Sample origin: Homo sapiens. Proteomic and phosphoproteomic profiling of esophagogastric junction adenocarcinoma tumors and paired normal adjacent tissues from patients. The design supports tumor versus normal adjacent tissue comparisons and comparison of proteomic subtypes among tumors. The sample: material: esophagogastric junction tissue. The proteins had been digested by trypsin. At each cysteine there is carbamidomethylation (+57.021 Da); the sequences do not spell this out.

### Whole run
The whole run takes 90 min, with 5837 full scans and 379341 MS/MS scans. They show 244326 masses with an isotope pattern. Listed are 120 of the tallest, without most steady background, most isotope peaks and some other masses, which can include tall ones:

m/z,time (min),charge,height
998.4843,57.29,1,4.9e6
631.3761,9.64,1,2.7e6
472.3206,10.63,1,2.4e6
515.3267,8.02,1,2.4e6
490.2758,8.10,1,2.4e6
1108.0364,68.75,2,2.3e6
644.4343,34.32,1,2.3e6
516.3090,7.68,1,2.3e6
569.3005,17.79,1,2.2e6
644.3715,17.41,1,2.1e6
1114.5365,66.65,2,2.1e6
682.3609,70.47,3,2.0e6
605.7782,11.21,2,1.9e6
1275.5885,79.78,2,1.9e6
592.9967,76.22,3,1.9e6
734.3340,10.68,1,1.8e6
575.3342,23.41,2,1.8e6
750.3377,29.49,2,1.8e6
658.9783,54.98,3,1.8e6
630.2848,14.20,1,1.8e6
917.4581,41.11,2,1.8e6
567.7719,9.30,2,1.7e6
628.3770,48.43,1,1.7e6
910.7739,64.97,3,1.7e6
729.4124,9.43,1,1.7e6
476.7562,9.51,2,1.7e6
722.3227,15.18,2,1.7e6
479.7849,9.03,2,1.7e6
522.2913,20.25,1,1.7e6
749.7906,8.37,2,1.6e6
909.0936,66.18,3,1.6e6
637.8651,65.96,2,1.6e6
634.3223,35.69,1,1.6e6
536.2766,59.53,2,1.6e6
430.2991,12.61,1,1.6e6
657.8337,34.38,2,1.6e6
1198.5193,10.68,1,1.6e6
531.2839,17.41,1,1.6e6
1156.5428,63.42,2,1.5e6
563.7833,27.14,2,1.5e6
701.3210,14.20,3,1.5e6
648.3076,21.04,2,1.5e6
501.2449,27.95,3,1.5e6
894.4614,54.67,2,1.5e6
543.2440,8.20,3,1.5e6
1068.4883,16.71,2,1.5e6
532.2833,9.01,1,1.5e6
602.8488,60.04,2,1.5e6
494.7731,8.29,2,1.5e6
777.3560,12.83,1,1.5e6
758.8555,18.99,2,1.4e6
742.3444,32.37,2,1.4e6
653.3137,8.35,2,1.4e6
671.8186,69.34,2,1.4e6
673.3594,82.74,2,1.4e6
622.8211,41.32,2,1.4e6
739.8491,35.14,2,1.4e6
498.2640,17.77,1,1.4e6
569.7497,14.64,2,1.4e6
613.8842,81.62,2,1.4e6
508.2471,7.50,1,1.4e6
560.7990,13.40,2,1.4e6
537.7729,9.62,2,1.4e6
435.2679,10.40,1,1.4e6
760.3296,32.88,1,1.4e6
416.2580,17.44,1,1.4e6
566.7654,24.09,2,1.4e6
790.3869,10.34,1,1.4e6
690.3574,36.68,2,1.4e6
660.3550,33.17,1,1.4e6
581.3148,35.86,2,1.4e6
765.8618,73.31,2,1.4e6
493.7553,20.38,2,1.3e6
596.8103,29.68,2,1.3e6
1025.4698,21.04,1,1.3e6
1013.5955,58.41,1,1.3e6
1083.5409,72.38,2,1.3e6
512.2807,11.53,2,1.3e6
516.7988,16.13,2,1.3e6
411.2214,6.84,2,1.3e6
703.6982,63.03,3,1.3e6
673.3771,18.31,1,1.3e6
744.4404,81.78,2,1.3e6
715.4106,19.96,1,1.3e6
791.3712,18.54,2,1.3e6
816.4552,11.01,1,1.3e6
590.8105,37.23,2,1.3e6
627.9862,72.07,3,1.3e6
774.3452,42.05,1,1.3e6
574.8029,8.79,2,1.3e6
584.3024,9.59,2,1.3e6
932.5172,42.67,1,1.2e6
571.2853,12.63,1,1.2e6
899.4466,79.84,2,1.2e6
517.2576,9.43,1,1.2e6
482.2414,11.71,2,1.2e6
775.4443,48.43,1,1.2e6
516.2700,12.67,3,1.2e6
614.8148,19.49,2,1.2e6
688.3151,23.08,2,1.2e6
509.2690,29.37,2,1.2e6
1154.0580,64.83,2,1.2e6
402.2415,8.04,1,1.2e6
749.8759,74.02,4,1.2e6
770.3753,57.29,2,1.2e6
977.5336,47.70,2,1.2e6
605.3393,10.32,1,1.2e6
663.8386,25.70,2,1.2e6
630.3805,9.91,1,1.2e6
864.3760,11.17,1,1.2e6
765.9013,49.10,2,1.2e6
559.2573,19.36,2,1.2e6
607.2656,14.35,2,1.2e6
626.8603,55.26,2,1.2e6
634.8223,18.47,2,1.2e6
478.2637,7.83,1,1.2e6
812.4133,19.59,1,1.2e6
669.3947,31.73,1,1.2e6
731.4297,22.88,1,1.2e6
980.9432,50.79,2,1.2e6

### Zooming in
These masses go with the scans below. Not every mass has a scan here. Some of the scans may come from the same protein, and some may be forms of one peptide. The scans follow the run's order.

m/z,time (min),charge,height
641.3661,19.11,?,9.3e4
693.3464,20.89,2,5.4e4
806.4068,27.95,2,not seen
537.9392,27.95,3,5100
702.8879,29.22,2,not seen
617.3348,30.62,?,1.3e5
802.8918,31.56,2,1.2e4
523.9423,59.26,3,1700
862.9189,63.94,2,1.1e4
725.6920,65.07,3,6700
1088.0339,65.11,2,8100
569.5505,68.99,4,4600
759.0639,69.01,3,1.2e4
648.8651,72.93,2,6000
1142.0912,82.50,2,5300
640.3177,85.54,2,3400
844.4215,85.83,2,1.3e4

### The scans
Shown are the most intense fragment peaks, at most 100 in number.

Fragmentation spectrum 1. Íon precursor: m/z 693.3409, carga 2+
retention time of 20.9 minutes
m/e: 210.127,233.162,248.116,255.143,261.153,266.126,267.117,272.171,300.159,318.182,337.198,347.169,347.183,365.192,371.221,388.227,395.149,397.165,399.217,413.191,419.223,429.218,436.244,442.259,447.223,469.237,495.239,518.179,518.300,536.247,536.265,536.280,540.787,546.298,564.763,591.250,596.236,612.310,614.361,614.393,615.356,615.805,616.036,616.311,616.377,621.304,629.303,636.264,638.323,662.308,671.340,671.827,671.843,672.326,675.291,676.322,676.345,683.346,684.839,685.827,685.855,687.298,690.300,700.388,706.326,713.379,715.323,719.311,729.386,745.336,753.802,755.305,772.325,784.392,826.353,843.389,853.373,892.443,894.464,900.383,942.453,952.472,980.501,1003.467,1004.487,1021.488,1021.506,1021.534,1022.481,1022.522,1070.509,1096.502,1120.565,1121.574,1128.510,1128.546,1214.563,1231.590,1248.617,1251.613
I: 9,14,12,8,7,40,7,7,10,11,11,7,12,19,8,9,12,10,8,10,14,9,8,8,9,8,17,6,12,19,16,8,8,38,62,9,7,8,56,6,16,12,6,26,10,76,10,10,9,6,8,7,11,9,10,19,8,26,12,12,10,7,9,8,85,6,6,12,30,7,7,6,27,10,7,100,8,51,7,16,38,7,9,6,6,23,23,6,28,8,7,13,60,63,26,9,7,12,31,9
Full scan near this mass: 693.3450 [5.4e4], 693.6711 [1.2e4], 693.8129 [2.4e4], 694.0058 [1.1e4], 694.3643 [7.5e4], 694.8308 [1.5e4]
Suggested sequence: HQVEYDQLTPR (very strong, 99%)
Annotated peaks:
1121.574 → y9 13C
1120.565 → y9
614.361 → y5
892.443 → y7
266.126 → b2
1248.617 → y10
729.386 → y6
772.325 → b6
1021.488 → y8
365.192 → b3
900.383 → b7
1096.502 → b9-H2O
248.116 → b2-H2O
615.805 → y10-H2O^2
1231.590 → y10-NH3
347.183 → b3-H2O
684.839 → p-NH3^2
337.198 → a3
255.143 → y2-NH3
272.171 → y2
755.305 → b6-NH3
1003.467 → y8-H2O

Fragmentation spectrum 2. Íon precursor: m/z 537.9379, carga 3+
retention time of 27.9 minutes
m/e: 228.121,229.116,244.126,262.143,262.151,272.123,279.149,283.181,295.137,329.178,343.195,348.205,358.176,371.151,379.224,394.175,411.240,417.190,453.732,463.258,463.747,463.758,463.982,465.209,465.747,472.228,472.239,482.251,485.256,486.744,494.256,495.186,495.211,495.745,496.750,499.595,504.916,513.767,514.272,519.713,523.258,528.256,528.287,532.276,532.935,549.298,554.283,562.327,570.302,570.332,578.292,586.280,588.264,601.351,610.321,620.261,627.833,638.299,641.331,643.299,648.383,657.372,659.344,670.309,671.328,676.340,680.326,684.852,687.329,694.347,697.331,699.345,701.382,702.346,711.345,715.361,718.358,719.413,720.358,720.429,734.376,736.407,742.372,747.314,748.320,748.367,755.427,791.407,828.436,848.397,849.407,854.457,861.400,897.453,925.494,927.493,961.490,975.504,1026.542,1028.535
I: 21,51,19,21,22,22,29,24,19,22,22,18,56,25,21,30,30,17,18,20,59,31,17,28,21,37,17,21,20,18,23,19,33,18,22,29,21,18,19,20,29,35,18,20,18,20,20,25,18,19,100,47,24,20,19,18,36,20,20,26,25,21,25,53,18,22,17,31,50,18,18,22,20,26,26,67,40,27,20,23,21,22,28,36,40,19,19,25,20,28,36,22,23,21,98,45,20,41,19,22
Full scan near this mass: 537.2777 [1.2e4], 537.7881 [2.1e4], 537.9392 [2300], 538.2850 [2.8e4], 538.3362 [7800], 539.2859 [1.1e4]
Suggested sequence: DKDLNTPLHLACSK (very strong, 99%)
Annotated peaks:
578.292 → y5
925.494 → y8
715.361 → y6
358.176 → y6^2
670.309 → b6-NH3
687.329 → b6
586.280 → b5
684.852 → y12^2
394.175 → y3
465.209 → y4
676.340 → y12-NH3^2
329.178 → int(LNT)
897.453 → b8
463.258 → y8^2
828.436 → y7
532.276 → p-NH3^3
514.272 → y9^2 13C
1026.542 → y9
244.126 → b2
513.767 → y9^2
697.331 → y6-H2O
472.239 → b4

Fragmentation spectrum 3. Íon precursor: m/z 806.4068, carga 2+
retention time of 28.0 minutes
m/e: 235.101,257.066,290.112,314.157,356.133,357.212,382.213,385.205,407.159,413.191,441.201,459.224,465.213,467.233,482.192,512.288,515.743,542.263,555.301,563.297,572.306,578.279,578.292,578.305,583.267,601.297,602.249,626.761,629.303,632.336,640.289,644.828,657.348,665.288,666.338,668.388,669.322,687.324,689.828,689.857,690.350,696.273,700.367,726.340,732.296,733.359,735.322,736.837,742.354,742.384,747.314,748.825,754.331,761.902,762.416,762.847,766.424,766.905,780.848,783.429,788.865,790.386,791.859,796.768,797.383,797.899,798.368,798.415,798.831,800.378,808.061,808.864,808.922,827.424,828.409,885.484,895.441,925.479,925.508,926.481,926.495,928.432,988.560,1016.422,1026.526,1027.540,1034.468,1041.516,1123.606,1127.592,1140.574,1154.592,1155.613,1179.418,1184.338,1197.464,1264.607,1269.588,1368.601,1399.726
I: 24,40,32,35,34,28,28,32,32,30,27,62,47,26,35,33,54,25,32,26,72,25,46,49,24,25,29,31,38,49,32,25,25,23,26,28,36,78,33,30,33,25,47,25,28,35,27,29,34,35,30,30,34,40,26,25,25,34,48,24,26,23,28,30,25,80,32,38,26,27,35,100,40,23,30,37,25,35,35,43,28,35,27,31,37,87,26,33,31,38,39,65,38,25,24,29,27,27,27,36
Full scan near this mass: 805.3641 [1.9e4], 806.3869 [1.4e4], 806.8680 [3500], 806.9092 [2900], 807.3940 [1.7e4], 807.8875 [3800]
The same neutral mass as scan 2, in a different charge state and at about the same time. Shared peaks include that scan's b6, y4, y5, y8 and y9.
Suggested sequence: DKDLNTPLHLACSK (strong, 90%)
Annotated peaks:
797.899 → p-NH3^2
687.324 → b6
465.213 → y4
578.292 → y5
1140.574 → y10
1026.526 → y9
669.322 → b6-H2O
733.359 → b13^2
925.479 → y8
689.828 → b12^2

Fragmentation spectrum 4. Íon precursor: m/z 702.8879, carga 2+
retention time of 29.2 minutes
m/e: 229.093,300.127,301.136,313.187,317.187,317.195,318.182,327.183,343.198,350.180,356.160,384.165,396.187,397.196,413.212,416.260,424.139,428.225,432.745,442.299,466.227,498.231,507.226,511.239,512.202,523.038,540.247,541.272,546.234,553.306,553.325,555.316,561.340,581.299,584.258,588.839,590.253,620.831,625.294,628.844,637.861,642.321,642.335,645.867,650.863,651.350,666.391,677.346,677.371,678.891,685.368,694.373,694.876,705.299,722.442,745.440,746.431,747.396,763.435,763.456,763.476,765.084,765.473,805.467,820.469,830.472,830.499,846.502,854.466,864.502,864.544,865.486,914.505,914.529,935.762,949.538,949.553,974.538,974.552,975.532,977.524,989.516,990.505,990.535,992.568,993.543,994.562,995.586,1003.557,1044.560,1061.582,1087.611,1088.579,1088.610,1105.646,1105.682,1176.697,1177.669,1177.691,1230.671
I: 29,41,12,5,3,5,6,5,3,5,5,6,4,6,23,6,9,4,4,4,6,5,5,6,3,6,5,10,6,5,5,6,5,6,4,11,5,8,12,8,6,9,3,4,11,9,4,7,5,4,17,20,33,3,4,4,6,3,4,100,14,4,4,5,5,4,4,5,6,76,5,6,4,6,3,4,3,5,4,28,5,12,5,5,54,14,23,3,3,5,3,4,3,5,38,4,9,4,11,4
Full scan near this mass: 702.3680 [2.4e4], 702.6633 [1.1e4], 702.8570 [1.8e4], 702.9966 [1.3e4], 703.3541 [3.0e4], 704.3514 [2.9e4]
Suggested sequence: NNALQTPLHVAAR (very strong, 99%)
Annotated peaks:
763.456 → y7
864.502 → y8
992.568 → y9
300.127 → b3
1105.646 → y10
694.876 → p-NH3^2 13C
229.093 → b2
975.532 → y9-NH3
413.212 → b4
694.373 → p-NH3^2
625.294 → b6-NH3
989.516 → b9
588.839 → y11^2
1177.691 → y11 13C
541.272 → b5
1176.697 → y11
642.321 → b6
746.431 → y7-NH3
416.260 → y4
553.325 → y5
1088.610 → y10-NH3
313.187 → int(ALQ)
317.195 → y3
846.502 → y8-H2O
396.187 → b4-NH3
1230.671 → b12
974.552 → y9-H2O
645.867 → y12^2
1088.579 → b10
343.198 → int(LQT)

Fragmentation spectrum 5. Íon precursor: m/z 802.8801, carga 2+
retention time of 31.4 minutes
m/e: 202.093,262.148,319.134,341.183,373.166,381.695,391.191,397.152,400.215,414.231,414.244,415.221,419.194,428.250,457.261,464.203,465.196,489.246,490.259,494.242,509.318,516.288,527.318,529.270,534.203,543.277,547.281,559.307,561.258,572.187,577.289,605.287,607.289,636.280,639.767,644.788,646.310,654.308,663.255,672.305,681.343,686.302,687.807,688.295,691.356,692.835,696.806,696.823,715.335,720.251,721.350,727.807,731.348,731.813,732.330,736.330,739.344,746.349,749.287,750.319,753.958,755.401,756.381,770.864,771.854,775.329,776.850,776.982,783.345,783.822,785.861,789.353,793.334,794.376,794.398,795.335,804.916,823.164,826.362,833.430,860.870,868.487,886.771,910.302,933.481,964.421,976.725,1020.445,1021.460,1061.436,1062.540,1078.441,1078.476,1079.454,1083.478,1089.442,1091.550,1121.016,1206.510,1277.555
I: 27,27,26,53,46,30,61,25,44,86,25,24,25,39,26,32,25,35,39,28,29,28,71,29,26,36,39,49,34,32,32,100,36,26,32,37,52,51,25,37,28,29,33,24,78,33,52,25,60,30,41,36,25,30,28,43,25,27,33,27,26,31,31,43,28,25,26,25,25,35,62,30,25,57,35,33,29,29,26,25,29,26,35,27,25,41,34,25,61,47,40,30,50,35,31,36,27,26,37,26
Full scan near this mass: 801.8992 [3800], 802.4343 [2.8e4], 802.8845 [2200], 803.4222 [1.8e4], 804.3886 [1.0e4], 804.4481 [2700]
Suggested sequence: VLSNLNNNMDVESR (very strong, 99%)
Annotated peaks:
605.287 → y5
414.231 → b4
527.318 → b5
391.191 → y3
794.376 → p-NH3^2
696.806 → y12^2
1061.436 → y9-NH3
736.330 → y6
964.421 → y8
428.250 → int(LSNL)
490.259 → y4
644.788 → y11-NH3^2
687.807 → y12-H2O^2
755.401 → b7
1078.441 → y9
262.148 → y2
688.295 → y12-NH3^2

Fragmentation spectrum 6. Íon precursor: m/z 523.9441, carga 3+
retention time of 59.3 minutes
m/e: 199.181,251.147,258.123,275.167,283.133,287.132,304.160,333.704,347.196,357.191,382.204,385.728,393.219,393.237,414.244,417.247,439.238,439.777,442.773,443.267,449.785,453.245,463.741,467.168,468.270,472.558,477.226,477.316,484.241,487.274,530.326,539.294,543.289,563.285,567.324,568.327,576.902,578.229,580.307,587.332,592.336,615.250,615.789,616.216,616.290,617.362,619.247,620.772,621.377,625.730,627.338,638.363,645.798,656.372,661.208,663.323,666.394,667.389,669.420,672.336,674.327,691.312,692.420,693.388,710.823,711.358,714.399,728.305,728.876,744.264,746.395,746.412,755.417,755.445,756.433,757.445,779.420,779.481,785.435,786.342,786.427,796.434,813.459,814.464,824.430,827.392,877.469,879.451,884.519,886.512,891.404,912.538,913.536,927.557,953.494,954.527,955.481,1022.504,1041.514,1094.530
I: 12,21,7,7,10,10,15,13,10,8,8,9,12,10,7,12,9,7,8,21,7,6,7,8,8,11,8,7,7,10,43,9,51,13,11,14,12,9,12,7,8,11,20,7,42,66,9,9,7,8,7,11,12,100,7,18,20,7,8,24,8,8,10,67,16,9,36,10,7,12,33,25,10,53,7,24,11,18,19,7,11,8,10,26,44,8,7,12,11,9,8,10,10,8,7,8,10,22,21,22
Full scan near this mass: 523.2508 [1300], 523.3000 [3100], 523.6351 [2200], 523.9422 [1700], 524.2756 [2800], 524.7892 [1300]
Suggested sequence: IILHN(+0.98)TMESLLER (very strong, 98%)
Annotated peaks:
693.388 → b6
617.362 → y5
824.430 → b7
530.326 → y4
746.412 → y6
672.336 → y11^2
1022.504 → b9-H2O
615.789 → y10^2
663.323 → y11-H2O^2
304.160 → y2
199.181 → a2
417.247 → y3
287.132 → y2-NH3
347.196 → b6^2
796.434 → a7
592.336 → b5
728.876 → y12^2
953.494 → b8
477.316 → b4

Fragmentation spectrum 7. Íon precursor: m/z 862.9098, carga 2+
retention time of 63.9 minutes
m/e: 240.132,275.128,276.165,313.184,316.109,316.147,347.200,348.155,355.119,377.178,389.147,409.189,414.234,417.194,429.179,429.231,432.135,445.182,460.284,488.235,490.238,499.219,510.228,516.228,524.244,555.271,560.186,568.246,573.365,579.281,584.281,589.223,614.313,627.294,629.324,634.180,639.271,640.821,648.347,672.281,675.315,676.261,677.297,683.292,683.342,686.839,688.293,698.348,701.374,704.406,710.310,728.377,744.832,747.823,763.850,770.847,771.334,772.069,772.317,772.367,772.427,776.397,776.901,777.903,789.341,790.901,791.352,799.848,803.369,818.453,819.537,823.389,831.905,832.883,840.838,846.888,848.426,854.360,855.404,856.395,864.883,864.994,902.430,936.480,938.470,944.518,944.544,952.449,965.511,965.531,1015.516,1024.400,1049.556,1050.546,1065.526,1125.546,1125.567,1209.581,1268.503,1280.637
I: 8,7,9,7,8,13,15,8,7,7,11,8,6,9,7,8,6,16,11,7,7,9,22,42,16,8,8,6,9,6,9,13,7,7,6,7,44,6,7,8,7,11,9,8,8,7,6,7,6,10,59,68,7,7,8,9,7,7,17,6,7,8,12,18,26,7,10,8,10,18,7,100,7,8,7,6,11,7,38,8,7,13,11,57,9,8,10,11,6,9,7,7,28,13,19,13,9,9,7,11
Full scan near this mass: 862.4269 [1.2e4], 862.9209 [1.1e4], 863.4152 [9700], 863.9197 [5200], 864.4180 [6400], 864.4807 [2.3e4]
Suggested sequence: TVDEACLLLAEYN(+0.98)GR (strong, 90%)
Annotated peaks:
823.389 → y7
710.310 → y6
936.480 → y8
639.271 → y5
516.228 → b5
1049.556 → y9
789.341 → b7
510.228 → y4
316.147 → b3
1280.637 → y11
902.430 → b8
676.261 → b6
803.369 → y14-H2O^2
1209.581 → y10
1015.516 → b9
771.334 → b7-H2O
488.235 → a5
640.821 → y11^2

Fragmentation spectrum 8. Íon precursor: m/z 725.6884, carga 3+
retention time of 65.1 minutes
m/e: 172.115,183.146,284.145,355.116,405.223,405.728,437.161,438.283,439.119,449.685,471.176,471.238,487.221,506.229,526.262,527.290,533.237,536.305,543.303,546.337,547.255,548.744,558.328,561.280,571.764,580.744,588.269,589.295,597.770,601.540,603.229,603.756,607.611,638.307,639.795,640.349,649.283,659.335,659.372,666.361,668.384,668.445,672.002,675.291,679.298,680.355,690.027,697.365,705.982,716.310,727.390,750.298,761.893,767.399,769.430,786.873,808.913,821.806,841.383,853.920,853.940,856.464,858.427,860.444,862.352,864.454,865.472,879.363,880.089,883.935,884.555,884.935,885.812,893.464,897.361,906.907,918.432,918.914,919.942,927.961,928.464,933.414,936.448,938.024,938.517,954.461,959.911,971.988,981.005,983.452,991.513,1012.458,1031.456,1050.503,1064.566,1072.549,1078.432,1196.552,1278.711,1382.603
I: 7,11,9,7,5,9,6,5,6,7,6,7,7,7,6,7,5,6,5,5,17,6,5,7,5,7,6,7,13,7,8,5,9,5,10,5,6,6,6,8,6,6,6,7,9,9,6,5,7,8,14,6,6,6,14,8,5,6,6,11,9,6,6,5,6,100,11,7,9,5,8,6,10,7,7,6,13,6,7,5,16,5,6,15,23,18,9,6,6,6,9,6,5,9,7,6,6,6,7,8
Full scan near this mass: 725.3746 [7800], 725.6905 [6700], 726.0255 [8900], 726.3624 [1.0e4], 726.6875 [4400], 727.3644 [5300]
Suggested sequence: NTN(+0.98)GSQFFITTVPTPHLDGK (weak, 45%) or N(+0.98)TNGSQFFITTVPTPHLDGK (very weak, 10%)
Annotated peaks (first sequence):
864.454 → y8
666.361 → y6
603.229 → b6
1064.566 → y10
879.363 → b8-H2O
919.942 → b17-H2O^2
897.361 → b8
1278.711 → y12
971.988 → y18-NH3^2
750.298 → b7
767.399 → y7

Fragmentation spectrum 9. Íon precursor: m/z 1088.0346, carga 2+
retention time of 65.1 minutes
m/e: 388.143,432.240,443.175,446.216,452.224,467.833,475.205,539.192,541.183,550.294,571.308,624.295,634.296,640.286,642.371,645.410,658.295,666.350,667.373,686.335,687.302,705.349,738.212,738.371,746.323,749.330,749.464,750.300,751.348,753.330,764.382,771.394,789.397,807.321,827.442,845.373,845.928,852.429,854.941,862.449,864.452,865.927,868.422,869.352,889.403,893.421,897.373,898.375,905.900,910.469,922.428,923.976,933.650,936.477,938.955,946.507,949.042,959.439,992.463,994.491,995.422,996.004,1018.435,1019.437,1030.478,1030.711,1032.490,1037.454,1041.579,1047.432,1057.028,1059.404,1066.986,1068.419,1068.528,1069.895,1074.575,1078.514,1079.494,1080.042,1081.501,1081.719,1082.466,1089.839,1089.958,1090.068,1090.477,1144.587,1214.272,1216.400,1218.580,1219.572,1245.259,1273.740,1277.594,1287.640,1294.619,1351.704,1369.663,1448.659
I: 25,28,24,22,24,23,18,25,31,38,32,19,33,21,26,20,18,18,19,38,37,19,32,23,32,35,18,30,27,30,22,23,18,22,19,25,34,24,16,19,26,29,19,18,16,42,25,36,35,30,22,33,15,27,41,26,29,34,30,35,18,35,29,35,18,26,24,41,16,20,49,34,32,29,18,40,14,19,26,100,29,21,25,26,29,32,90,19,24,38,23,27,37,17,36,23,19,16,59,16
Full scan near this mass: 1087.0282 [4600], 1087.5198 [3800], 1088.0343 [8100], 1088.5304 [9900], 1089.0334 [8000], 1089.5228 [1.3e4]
Suggested sequence: NTN(+0.98)GSQFFITTVPTPHLDGK (very weak, 25%)
Annotated peaks:
750.300 → b7
432.240 → y4
864.452 → y8
388.143 → b4
897.373 → b8
666.350 → y6

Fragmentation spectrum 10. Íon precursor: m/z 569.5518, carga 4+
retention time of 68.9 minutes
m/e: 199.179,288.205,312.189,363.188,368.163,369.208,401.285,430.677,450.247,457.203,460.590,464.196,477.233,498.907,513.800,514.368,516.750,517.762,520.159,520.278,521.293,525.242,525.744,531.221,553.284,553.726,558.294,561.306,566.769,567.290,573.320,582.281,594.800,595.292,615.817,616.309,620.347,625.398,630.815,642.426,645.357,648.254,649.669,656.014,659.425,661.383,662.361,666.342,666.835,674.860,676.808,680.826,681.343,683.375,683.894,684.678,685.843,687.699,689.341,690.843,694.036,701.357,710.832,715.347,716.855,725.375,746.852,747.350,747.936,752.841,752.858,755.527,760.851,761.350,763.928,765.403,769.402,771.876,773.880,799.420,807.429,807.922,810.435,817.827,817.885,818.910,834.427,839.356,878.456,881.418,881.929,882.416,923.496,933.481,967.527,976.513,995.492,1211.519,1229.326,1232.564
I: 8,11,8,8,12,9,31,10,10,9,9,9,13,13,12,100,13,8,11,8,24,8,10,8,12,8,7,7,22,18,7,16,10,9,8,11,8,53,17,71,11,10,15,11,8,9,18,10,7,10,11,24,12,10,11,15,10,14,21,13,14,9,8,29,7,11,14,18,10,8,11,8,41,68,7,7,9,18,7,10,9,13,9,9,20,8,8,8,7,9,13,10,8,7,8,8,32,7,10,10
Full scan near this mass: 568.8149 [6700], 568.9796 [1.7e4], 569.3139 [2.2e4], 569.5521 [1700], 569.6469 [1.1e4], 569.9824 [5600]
Suggested sequence: TPLHAAAFADHVECLQLLLR (very strong, 99%)
Annotated peaks:
514.368 → y4
642.426 → y5
761.350 → b14^2 13C
625.398 → y5-NH3
760.851 → b14^2
995.492 → b10
401.285 → y3
680.826 → b13^2
566.769 → b11^2
662.361 → b7
513.800 → y8-H2O^2
616.309 → b12^2
725.375 → y12-NH3^2
288.205 → y2
807.429 → y13^2
881.418 → b16^2
755.527 → y6
834.427 → y14-NH3^2
520.278 → b5
312.189 → b3
531.221 → int(ECLQ)
878.456 → y15^2
573.320 → b6-H2O

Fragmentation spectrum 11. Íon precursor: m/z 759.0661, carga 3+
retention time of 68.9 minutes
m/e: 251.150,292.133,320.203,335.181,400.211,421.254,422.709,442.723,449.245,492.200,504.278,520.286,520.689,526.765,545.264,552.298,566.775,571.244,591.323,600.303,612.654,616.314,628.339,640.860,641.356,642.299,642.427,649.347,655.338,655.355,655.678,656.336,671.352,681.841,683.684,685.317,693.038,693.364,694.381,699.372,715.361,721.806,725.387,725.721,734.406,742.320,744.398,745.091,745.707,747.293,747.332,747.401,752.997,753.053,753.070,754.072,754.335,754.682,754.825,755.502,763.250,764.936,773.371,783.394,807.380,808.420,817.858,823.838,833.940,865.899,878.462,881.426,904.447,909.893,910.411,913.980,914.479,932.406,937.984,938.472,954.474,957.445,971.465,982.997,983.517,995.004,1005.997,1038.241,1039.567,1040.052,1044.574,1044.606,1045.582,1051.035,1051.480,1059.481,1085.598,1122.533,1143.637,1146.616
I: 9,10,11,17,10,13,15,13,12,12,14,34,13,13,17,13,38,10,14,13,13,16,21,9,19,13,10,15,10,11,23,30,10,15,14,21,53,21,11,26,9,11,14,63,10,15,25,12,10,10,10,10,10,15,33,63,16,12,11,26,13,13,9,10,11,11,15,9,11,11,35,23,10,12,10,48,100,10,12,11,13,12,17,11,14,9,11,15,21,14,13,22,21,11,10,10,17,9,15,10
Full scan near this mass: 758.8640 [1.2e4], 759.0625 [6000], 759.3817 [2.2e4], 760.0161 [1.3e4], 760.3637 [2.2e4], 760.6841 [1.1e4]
Same neutral mass as scan 10, at another charge and at about the same time. The peaks in common include scan 10's b5, b11^2, b12^2, b16^2, y5 and y15^2.
Suggested sequence: TPLHAAAFADHVECLQLLLR (very strong, 99%)
Annotated peaks:
914.479 → y16^2 13C
693.038 → y18^3
913.980 → y16^2
566.775 → b11^2
878.462 → y15^2
520.286 → b5
753.070 → p-H2O^3
755.502 → y6
881.426 → b16^2
655.678 → y17^3 13C
616.314 → b12^2
1143.637 → y9
725.387 → y12-NH3^2
591.323 → b6
1044.574 → y8
421.254 → a4
449.245 → b4
1051.035 → b19^2
833.940 → y14-H2O^2
642.427 → y5
655.338 → y17^3
640.860 → y10^2

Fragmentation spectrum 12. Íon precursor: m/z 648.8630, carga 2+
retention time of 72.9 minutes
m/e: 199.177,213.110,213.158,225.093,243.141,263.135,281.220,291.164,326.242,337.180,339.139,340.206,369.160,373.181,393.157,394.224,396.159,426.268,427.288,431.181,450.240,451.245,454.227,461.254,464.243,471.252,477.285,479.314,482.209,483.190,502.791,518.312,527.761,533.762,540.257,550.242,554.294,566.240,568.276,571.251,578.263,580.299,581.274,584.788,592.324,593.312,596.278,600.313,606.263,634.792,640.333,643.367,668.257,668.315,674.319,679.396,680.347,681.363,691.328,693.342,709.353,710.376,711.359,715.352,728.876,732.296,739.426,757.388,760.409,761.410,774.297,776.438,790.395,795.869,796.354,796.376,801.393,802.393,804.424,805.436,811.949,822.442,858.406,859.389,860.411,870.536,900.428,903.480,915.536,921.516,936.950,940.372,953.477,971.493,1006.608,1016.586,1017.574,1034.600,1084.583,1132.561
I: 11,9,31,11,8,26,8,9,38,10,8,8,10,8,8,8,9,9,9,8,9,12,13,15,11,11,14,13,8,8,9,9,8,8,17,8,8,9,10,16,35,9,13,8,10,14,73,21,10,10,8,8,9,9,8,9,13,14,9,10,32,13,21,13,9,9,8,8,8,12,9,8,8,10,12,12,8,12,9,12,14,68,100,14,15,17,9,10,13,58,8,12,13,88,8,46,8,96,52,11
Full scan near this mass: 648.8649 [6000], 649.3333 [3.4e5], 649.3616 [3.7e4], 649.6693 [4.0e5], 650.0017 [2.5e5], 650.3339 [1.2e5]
Suggested sequence: LVLIGSNHSLPF (very strong, 99%)
Annotated peaks:
858.406 → y8
1034.600 → b10
971.493 → y9
921.516 → b9
1084.583 → y10
1016.586 → b10-H2O
326.242 → b3
213.158 → b2
263.135 → y2
600.313 → y5
461.254 → b9^2
953.477 → y9-H2O
592.324 → y11^2
396.159 → int(GSNH)
1017.574 → b10-NH3
801.393 → y7
1006.608 → a10
339.139 → int(SNH)

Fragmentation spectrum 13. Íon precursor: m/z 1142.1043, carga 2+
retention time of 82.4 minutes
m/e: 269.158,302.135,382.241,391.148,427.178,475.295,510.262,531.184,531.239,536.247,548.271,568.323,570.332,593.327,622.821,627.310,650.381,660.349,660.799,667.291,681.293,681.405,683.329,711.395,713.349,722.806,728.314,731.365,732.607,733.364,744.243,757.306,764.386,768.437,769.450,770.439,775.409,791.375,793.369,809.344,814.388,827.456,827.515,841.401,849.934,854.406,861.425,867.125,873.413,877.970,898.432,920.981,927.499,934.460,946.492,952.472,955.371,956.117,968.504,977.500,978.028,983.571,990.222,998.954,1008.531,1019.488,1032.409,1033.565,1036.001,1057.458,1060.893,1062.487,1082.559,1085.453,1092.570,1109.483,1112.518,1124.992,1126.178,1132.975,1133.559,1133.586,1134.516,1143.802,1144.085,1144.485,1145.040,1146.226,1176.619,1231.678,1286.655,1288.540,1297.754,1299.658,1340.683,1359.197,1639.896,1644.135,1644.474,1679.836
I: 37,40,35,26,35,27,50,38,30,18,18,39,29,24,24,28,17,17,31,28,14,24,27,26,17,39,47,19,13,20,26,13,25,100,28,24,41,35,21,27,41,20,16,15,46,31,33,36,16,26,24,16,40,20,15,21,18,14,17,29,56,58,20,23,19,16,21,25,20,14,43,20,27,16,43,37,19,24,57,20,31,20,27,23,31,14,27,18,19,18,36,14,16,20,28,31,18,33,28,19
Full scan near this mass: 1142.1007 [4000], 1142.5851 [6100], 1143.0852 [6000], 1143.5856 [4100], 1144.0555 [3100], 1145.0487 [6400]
Suggested sequence: LSELSNSQQSVQTLSLWLIH (strong, 85%)
Annotated peaks:
768.437 → y6
568.323 → y4
269.158 → y2
382.241 → y3
627.310 → b6-NH3
681.405 → y5
1133.586 → p-NH3^2
731.365 → b7
1639.896 → y14
968.504 → y17-H2O^2
713.349 → b7-H2O
920.981 → y16^2
841.401 → b8-H2O
1057.458 → b10-NH3

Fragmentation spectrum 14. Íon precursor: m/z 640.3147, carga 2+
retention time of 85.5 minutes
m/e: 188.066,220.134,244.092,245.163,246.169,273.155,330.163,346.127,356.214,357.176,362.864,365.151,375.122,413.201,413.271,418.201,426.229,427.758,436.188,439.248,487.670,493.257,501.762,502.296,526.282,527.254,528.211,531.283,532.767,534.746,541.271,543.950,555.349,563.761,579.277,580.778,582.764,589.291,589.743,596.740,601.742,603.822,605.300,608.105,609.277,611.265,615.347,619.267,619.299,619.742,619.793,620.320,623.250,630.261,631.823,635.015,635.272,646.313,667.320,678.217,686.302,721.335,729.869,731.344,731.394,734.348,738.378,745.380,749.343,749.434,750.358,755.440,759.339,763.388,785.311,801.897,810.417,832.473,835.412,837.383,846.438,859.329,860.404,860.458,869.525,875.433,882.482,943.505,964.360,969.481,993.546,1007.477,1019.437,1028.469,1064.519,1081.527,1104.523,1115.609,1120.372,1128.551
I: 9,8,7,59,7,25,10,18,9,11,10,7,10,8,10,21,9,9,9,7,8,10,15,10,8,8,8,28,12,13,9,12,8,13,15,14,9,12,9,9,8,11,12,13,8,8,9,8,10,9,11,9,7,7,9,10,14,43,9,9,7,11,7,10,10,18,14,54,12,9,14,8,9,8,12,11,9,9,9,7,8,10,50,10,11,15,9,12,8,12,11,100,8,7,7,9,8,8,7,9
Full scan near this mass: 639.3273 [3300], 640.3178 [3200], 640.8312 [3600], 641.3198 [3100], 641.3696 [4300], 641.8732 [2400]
Suggested sequence: (+26.02)-VFFDVDIGGER (moderate, 75%)
Annotated peaks:
1007.477 → y9
245.163 → a2
745.380 → y7
860.404 → y8
646.313 → y6
531.283 → y5
273.155 → b2
418.201 → y4
749.343 → b6
357.176 → int(IGGE)
731.344 → b6-H2O
244.092 → int(GGE)

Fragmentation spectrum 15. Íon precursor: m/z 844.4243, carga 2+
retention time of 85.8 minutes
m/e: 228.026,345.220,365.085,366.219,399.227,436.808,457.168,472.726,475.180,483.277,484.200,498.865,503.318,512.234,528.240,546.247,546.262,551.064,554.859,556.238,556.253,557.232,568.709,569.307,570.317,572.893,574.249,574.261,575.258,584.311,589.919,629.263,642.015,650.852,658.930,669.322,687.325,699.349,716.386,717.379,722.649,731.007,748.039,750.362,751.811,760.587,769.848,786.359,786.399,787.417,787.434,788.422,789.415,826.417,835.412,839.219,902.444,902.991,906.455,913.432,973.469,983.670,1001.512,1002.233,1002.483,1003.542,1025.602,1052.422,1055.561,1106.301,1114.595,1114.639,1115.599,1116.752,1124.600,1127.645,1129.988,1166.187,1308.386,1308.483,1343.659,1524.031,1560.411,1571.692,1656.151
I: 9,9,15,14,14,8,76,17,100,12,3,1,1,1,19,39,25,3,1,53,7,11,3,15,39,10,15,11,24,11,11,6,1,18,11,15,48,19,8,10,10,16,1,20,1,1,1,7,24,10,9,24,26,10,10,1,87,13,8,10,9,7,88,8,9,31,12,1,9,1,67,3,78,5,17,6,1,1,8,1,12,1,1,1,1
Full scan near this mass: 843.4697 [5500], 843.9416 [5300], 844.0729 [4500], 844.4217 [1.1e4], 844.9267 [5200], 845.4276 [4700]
Suggested sequence: (-18.01)-EFESVLVDAFSHVAR (moderate, 65%)
Annotated peaks:
475.180 → b4
1001.512 → y9
902.444 → y8
1115.599 → y10 13C
457.168 → b4-H2O
1114.595 → y10
556.238 → b5-H2O
687.325 → b6
786.399 → b7
699.349 → y6-NH3
650.852 → y12^2
569.307 → y5
669.322 → b6-H2O
574.249 → b5
787.417 → y7
835.412 → p-H2O^2
345.220 → y3
716.386 → y6

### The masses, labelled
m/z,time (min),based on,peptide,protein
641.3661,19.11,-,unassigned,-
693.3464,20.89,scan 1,HQVEYDQLTPR,USH1C
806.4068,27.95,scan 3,DKDLNTPLHLACSK,ANKRD44
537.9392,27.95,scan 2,DKDLNTPLHLACSK,ANKRD44
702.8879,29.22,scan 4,NNALQTPLHVAAR,ANKRD44
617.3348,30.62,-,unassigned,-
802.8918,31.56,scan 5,VLSNLNNNMDVESR,SEC16A
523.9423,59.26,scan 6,IILHN(+0.98)TMESLLER,YKT6
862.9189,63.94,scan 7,TVDEACLLLAEYN(+0.98)GR,RPRD1B
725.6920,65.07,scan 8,NTN(+0.98)GSQFFITTVPTPHLDGK (only a guess),"PPID, if the peptide is right"
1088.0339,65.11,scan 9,NTN(+0.98)GSQFFITTVPTPHLDGK (only a guess),"PPID, if the peptide is right"
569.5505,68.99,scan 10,TPLHAAAFADHVECLQLLLR,ANKRD44
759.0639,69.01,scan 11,TPLHAAAFADHVECLQLLLR,ANKRD44
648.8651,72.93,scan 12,LVLIGSNHSLPF,SEC16A
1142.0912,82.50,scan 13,LSELSNSQQSVQTLSLWLIH,RPRD1B (or a close relative)
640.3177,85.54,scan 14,(+26.02)-VFFDVDIGGER (uncertain),"PPID, if the peptide is right"
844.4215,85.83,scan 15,(-18.01)-EFESVLVDAFSHVAR (uncertain),"RPRD1B, if the peptide is right"

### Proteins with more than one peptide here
- Scans 2, 3, 4, 10 and 11: 3 peptides of Serine/threonine-protein phosphatase 6 regulatory ankyrin repeat subunit B (ANKRD44, Q8N8A2). These scans cover residues 841-860, 903-916 and 939-951 of its 993 residues.
- Scans 5 and 12: 2 peptides of Protein transport protein Sec16A (SEC16A, O15027). These scans cover residues 1708-1721 and 1760-1771 of its 2357 residues.
- Scans 7 and 13: 2 peptides of Regulation of nuclear pre-mRNA domain-containing protein 1B (RPRD1B, Q9NQG5). These scans cover residues 13-32 and 229-243 of its 326 residues. 1 of the peptides could also come from a close relative. Scan 15 may belong here too.